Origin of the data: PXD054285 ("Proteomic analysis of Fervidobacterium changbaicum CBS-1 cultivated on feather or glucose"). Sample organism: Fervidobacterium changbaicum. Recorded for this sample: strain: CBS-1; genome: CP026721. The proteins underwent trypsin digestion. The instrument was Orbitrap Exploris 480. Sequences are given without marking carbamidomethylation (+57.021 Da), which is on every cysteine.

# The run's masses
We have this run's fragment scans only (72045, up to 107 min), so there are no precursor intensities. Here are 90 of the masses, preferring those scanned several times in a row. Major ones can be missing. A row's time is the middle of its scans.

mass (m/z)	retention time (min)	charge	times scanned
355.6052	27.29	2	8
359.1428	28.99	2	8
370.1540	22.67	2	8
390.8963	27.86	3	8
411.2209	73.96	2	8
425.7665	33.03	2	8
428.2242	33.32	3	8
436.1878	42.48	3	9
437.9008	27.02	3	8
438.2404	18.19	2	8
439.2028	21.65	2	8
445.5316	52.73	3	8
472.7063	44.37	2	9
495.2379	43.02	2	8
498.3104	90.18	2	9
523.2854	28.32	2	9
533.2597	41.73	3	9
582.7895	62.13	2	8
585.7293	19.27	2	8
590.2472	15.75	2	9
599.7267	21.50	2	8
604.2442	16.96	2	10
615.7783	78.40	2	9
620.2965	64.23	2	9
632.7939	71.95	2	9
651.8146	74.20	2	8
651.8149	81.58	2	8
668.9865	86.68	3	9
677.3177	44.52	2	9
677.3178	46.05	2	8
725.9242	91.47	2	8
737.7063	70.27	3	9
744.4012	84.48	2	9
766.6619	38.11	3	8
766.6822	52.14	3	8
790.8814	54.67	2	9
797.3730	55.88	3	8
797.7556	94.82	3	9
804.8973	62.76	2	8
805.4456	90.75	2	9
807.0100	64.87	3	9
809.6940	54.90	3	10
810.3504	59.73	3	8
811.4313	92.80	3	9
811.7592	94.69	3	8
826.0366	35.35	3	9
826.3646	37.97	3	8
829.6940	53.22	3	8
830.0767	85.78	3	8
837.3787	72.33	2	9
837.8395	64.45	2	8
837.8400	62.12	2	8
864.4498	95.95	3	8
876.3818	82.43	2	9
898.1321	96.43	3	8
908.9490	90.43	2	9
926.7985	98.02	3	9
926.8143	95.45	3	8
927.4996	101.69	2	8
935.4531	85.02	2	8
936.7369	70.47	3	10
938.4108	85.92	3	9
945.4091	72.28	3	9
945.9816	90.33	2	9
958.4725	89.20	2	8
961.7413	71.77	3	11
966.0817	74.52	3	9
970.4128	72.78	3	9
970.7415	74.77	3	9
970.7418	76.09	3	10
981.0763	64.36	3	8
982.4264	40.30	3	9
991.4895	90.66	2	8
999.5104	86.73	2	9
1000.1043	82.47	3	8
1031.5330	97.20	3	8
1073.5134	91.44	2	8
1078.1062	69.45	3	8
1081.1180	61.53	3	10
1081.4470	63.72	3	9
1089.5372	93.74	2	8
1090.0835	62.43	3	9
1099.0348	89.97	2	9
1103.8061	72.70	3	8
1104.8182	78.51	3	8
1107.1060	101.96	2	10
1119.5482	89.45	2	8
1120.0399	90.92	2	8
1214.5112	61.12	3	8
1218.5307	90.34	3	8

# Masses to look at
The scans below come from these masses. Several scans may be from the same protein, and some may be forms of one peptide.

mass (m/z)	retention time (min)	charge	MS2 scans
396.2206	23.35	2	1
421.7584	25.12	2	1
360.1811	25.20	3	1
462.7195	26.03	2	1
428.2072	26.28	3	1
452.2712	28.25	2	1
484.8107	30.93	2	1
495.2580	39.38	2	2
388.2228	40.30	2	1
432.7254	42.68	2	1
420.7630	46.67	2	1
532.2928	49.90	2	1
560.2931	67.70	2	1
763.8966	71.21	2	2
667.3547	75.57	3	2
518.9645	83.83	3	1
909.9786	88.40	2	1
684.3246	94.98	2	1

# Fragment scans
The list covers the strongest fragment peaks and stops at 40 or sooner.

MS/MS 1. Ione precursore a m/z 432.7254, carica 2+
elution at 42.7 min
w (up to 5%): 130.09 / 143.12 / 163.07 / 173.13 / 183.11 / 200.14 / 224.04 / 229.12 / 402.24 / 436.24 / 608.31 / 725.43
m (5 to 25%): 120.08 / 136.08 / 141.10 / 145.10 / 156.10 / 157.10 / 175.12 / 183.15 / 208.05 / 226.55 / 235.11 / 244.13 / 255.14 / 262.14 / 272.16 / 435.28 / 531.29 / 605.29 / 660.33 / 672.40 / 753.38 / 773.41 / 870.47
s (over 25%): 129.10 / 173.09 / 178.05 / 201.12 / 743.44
Explained peaks: none made
Proposed sequence: no confident match

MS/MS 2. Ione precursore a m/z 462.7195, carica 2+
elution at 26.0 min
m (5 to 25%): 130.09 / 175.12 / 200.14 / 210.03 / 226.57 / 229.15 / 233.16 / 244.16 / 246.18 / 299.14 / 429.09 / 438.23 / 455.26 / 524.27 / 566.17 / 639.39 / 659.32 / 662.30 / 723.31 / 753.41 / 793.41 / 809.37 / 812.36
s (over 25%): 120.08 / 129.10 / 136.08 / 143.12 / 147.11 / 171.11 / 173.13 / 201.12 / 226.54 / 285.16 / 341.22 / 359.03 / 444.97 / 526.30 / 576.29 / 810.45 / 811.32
Explained peaks: 147.11 y1 +K, 246.18 y2 +V, 524.27 y4 +YD, 171.11 b2 +IG, 129.10 y1-H2O, 130.09 y1-NH3, 229.15 y2-NH3, 143.12 a2, 136.08 immonium Y
Proposed sequence: IGDDYDVK 80% or something else 20%
Likely co-fragmented peptide: LGNIANPPK (2+), giving 244.16 y2, 285.16 b3, 341.22 y3, 455.26 y4, 526.30 y5, 639.39 y6, 810.45 y8

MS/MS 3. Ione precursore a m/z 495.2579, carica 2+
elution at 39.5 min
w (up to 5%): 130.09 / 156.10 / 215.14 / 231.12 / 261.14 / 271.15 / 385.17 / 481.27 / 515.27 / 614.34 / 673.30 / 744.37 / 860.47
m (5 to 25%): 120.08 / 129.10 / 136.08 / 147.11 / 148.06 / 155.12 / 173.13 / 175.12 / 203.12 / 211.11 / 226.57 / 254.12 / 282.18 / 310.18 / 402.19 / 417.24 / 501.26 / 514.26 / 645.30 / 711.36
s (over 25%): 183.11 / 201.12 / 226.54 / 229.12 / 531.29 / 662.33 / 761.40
Explained peaks: none made
Proposed sequence: unassigned

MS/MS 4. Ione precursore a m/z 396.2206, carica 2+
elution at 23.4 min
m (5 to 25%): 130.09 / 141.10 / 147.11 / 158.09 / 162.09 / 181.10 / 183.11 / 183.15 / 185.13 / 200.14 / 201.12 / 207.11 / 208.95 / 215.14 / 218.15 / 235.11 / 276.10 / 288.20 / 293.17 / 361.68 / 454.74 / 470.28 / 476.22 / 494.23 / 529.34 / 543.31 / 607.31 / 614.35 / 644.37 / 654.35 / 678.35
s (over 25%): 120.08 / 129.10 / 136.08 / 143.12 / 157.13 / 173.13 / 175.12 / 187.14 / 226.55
Explained peaks: 147.11 y1 +K, 218.15 y2 +A, 494.23 y4 +EM[+15.9949], 607.31 y5 +I, 678.35 y6 +A, 185.13 b2 +LA, 129.10 y1-H2O, 130.09 y1-NH3, 200.14 y2-H2O, 201.12 y2-NH3, 476.22 y4-H2O, 543.31 y5-CH4SO, 614.35 y6-CH4SO, 157.13 a2
Proposed sequence: LAIEM[+15.9949]AK 99%

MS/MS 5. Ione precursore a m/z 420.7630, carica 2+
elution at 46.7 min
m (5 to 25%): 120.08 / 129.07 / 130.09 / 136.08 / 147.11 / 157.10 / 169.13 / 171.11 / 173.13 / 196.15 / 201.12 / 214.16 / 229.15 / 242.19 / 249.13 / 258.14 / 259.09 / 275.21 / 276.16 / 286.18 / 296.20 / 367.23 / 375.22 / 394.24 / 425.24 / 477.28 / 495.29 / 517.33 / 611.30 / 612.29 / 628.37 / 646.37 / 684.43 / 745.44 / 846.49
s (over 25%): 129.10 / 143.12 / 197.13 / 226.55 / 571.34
Explained peaks: 147.11 y1 +K, 276.16 y2 +E, 375.22 y3 +V, 571.34 y5 +PV, 286.18 y5^2+, 684.43 y6 +L, 157.10 b2 +GV, 367.23 b4 +LP, 130.09 y1-NH3, 258.14 y2-H2O, 129.10 a2, 242.19 a3, 169.13 internal-PV-CO, 197.13 internal-PV, 296.20 internal-PVV, 425.24 internal-PVVE
Proposed sequence: GVLPVVEK 99%

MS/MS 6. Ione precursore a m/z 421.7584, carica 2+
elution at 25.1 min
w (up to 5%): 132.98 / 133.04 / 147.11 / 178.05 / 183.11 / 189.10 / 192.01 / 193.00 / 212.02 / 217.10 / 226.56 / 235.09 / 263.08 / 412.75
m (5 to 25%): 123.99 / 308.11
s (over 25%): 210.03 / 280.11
Explained peaks: none made
Proposed sequence: unknown

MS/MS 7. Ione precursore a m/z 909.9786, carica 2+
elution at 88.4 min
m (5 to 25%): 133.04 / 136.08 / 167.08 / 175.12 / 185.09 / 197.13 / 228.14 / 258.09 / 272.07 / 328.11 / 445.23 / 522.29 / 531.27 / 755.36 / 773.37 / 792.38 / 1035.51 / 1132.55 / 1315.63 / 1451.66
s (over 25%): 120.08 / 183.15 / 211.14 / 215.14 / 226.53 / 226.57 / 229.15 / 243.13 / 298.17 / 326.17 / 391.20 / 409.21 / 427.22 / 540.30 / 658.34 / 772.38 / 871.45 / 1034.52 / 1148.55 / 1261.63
Explained peaks: 658.34 y6, 772.38 y7 +N, 871.45 y8 +V, 1034.52 y9 +Y, 1148.55 y10 +N, 1261.63 y11 +I, 243.13 b2 +EI, 445.23 b4 +TT, 755.36 y7-NH3, 326.17 b3-H2O, 427.22 b4-H2O, 540.30 b5-H2O, 215.14 a2, 228.14 internal-IN, 328.11 internal-PDD, 391.20 internal-INY, 136.08 immonium Y
Proposed sequence: EITTIINYVNPDDLAK 99%

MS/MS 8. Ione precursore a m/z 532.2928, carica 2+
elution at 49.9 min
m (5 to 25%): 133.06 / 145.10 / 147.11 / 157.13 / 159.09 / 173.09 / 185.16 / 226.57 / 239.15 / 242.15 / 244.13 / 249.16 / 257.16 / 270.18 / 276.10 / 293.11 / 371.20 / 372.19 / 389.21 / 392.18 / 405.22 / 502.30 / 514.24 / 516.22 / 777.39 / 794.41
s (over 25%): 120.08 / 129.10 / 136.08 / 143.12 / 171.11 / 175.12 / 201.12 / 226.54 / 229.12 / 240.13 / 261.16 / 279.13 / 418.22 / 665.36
Explained peaks: 133.06 y1 +N, 261.16 y2 +K, 389.21 y3 +Q, 502.30 y4 +I, 665.36 y5 +Y, 794.41 y6 +E, 171.11 b2 +GL, 270.18 b3 +V, 244.13 y2-NH3, 371.20 y3-H2O, 372.19 y3-NH3, 777.39 y6-NH3, 143.12 a2, 201.12 internal-VE-CO, 229.12 internal-VE, 242.15 internal-IQ, 257.16 internal-QK, 293.11 internal-EY, 392.18 internal-VEY, 405.22 internal-YIQ, 136.08 immonium Y
Proposed sequence: GLVEYIQKN 99%

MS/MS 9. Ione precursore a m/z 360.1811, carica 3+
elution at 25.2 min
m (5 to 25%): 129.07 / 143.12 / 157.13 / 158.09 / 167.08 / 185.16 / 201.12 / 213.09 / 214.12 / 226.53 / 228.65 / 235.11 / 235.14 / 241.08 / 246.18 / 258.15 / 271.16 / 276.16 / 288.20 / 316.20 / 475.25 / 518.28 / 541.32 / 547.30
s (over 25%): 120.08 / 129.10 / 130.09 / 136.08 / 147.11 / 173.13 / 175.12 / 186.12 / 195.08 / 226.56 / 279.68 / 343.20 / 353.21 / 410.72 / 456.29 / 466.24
Explained peaks: 175.12 y1 +R, 288.20 y2 +L, 279.68 y4^2+ +NR, 353.21 y5^2+ +F, 410.72 y6^2+ +D, 475.25 y7^2+ +E, 158.09 y1-NH3, 541.32 y4-NH3, 271.16 y4-NH3^2+, 466.24 y7-H2O^2+, 241.08 b2-H2O, 120.08 immonium F
Proposed sequence: EEDFNRLR 99%

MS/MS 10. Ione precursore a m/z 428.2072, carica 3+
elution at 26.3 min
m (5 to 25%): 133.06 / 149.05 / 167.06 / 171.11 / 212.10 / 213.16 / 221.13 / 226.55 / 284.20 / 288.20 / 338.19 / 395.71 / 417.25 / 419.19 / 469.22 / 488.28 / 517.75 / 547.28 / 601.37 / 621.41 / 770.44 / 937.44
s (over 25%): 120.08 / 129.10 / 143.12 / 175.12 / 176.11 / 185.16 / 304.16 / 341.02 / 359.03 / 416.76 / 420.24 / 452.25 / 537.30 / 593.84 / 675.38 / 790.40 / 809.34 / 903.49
Explained peaks: 175.12 y1 +R, 809.34 y6, 937.44 y7 +K, 469.22 y7^2+, 517.75 y8^2+ +P, 221.13 a2, 120.08 immonium F
Proposed sequence: FTPKEEDFNR 75% or something else 25%

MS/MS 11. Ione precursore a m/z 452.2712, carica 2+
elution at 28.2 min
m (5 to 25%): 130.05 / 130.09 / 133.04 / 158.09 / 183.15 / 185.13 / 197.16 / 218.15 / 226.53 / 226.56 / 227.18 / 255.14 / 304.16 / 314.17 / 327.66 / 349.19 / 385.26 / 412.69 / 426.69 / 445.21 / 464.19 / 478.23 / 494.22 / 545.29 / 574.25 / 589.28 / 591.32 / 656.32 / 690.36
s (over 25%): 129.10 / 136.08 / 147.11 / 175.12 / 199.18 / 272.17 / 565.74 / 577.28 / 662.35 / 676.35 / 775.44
Explained peaks: 147.11 y1 +K, 218.15 y2 +A, 349.19 y3 +M, 478.23 y4 +E, 591.32 y5 +I, 662.35 y6 +A, 775.44 y7 +L, 129.10 y1-H2O, 130.09 y1-NH3, 314.17 internal-AIE, 445.21 internal-AIEM
Proposed sequence: KLAIEMAK 99%

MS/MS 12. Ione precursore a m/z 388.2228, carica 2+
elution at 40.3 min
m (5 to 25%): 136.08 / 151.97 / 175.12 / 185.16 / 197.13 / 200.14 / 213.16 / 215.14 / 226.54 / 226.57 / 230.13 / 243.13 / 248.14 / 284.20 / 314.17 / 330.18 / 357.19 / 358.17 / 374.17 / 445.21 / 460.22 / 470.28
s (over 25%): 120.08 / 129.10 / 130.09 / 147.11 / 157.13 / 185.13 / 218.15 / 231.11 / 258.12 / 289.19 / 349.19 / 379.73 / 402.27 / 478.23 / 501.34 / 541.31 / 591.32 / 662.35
Relative to scan 4, this peptide measures about 16.00 Da lighter. Recurring here: that scan's b2, y1 and y2. Moved by the same mass: that scan's y4 to 478.23, y5 to 591.32, y6 to 662.35.
Explained peaks: 147.11 y1 +K, 218.15 y2 +A, 349.19 y3 +M, 478.23 y4 +E, 591.32 y5 +I, 662.35 y6 +A, 185.13 b2 +LA, 129.10 y1-H2O, 130.09 y1-NH3, 200.14 y2-H2O, 460.22 y4-H2O, 157.13 a2, 215.14 internal-IE-CO, 243.13 internal-IE, 314.17 internal-AIE, 374.17 internal-IEM
Proposed sequence: LAIEMAK 99%

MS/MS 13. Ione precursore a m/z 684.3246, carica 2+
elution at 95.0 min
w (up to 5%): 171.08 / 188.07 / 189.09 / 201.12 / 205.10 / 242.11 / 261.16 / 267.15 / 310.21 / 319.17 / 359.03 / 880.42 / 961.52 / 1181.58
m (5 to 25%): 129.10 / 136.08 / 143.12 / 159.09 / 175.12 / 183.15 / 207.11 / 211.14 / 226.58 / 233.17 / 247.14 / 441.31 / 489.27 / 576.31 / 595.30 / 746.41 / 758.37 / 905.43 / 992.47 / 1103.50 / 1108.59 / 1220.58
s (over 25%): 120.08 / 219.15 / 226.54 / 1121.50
Explained peaks: 175.12 y1 +R, 595.30 y4 +SFW, 758.37 y5 +Y, 905.43 y6 +F, 992.47 y7 +S, 1121.50 y8 +E, 1220.58 y9 +V, 247.14 b2 +FV, 1103.50 y8-H2O, 219.15 a2, 120.08 immonium F, 136.08 immonium Y, 159.09 immonium W
Proposed sequence: FVESFYSFWR 99%

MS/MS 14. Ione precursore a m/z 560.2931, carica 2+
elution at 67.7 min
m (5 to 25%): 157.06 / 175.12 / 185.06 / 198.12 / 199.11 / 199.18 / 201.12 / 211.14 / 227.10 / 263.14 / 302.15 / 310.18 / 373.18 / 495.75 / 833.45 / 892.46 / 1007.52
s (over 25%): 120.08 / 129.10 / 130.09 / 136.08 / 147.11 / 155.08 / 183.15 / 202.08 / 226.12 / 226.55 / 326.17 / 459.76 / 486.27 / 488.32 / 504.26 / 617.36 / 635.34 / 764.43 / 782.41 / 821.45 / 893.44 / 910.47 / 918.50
Explained peaks: 175.12 y1 +R, 488.32 y4 +SLL, 617.36 y5 +E, 764.43 y6 +F, 821.45 y7 +G, 918.50 y8 +P, 459.76 y8^2+, 202.08 b2 +SN, 185.06 b2-NH3, 302.15 internal-PGF, 120.08 immonium F
Proposed sequence: SNPGFESLLR 99%

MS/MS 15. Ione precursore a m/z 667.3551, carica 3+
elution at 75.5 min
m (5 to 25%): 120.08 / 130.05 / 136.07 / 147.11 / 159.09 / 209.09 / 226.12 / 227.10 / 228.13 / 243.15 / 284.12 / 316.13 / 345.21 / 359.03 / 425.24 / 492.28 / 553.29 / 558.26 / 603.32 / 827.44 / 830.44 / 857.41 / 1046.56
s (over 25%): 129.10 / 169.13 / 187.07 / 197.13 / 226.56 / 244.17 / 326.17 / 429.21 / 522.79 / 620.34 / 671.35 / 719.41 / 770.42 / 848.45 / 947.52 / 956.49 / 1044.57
Explained peaks: 147.11 y1 +K, 244.17 y2 +P, 345.21 y3 +T, 492.28 y4 +F, 620.34 y5 +Q, 719.41 y6 +V, 848.45 y7 +E, 947.52 y8 +V, 1044.57 y9 +P, 522.79 y9^2+, 243.15 b2 +NK, 558.26 b4 +WE, 671.35 b5 +L, 770.42 b6 +V, 827.44 b7 +G, 956.49 b8 +E, 129.10 y1-H2O, 603.32 y5-NH3, 830.44 y7-H2O, 226.12 b2-NH3, 169.13 internal-PV-CO, 187.07 internal-GE, 197.13 internal-PV, 209.09 internal-EP-H2O, 227.10 internal-EP, 228.13 internal-VQ, 284.12 internal-GEP, 316.13 internal-WE, 326.17 internal-EPV, 425.24 internal-PVEV, 429.21 internal-WEL, 120.08 immonium F, 159.09 immonium W
Proposed sequence: NKWELVGEPVEVQFTPK 99%

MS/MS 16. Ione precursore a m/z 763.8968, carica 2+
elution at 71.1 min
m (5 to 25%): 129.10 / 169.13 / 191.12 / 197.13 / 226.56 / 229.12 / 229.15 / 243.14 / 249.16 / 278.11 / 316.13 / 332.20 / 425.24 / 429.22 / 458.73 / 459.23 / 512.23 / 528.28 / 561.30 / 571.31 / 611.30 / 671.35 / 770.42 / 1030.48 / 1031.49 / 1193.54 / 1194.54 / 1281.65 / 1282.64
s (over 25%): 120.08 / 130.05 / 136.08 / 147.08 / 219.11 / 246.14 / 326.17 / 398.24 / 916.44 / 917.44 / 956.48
Compared with scan 15, the neutral mass is about 473.26 Da lighter. Shared peaks include that scan's b2, b5, b6 and b8. Moved by the same mass: that scan's y5 to 147.08 (y1 here), y6 to 246.14 (y2 here), y9 to 571.31 (y5 here).
Explained peaks: 147.08 y1 +Q, 246.14 y2 +V, 571.31 y5 +PVE, 243.14 b2 +NK, 671.35 b5 +WEL, 770.42 b6 +V, 956.48 b8 +GE, 1281.65 b11 +PVE, 130.05 y1-NH3, 229.12 y2-NH3, 326.17 internal-EPV, 425.24 internal-PVEV, 528.28 internal-WELV
Proposed sequence: NKWELVGEPVEVQ 99%

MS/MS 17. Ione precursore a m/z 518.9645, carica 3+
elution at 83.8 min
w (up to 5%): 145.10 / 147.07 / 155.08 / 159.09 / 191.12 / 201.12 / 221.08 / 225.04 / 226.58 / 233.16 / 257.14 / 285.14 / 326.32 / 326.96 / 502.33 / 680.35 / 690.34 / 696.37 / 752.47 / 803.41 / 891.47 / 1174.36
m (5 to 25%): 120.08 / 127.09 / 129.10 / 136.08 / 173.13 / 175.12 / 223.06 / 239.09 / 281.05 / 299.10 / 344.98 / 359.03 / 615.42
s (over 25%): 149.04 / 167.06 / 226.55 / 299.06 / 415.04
Explained peaks: 175.12 y1 +R, 502.33 y4 +LTL, 615.42 y5 +L, 752.47 y6 +H, 285.14 b2 +HF, 690.34 b5 +IEY, 803.41 b6 +L, 257.14 a2, 120.08 immonium F, 136.08 immonium Y
Proposed sequence: HFIEYLHLLTLR 90%

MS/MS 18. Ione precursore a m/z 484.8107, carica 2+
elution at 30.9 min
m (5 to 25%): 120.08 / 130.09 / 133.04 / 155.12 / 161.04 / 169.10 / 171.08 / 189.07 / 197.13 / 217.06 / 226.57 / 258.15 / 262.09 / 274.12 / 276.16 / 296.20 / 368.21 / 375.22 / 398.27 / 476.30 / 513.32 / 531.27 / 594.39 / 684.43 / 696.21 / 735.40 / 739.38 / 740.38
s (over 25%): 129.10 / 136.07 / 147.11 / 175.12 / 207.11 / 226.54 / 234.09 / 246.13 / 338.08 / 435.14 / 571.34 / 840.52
Against scan 5, this peptide measures about 128.10 Da heavier. Shared peaks include that scan's y1, y2, y3, y5 and y6.
Explained peaks: 147.11 y1 +K, 276.16 y2 +E, 375.22 y3 +V, 571.34 y5 +PV, 684.43 y6 +L, 840.52 y8 +GV, 398.27 b4, 594.39 b6 +PV, 129.10 y1-H2O, 130.09 y1-NH3, 258.15 y2-H2O, 169.10 b2-NH3, 476.30 p-NH3^2+, 296.20 internal-PVV
Proposed sequence: KGVLPVVEK 99%

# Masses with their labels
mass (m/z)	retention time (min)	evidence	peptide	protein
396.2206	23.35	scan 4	LAIEM[+15.9949]AK	FprA family A-type flavoprotein (A0ABX5QU41)
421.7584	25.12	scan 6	not assigned	-
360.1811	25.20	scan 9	EEDFNRLR	FprA family A-type flavoprotein (A0ABX5QU41)
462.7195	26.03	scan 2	IGDDYDVK (uncertain)	Phosphoenolpyruvate carboxykinase (A0ABX5QQF3), if the peptide is right
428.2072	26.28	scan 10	FTPKEEDFNR (uncertain)	FprA family A-type flavoprotein (A0ABX5QU41), if the peptide is right
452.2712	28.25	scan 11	KLAIEMAK	FprA family A-type flavoprotein (A0ABX5QU41)
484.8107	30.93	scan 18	KGVLPVVEK	Phosphoenolpyruvate carboxykinase (A0ABX5QQF3)
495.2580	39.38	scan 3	not assigned	-
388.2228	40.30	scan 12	LAIEMAK	FprA family A-type flavoprotein (A0ABX5QU41)
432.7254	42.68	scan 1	not assigned	-
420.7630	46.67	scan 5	GVLPVVEK	Phosphoenolpyruvate carboxykinase (A0ABX5QQF3)
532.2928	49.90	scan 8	GLVEYIQKN	FprA family A-type flavoprotein (A0ABX5QU41)
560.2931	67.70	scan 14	SNPGFESLLR	Phosphoenolpyruvate carboxykinase (A0ABX5QQF3)
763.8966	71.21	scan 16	NKWELVGEPVEVQ	FprA family A-type flavoprotein (A0ABX5QU41)
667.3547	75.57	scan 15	NKWELVGEPVEVQFTPK	FprA family A-type flavoprotein (A0ABX5QU41)
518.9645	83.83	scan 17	HFIEYLHLLTLR	Phosphoenolpyruvate carboxykinase (A0ABX5QQF3)
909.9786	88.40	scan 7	EITTIINYVNPDDLAK	Phosphoenolpyruvate carboxykinase (A0ABX5QQF3)
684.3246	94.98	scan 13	FVESFYSFWR	Phosphoenolpyruvate carboxykinase (A0ABX5QQF3)

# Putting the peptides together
- Scans 4, 8, 9, 11, 12, 15 and 16: 6 peptides of FprA family A-type flavoprotein (CBS1_09745, A0ABX5QU41). These scans cover residues 352-392 of its 397 residues. Scan 10 may belong here too.
- Scans 5, 7, 13, 14, 17 and 18: 6 peptides of Phosphoenolpyruvate carboxykinase (CBS1_02290, A0ABX5QQF3). These scans cover residues 21-30, 60-71, 75-100 and 207-215 of its 573 residues. Scan 2 may belong here too.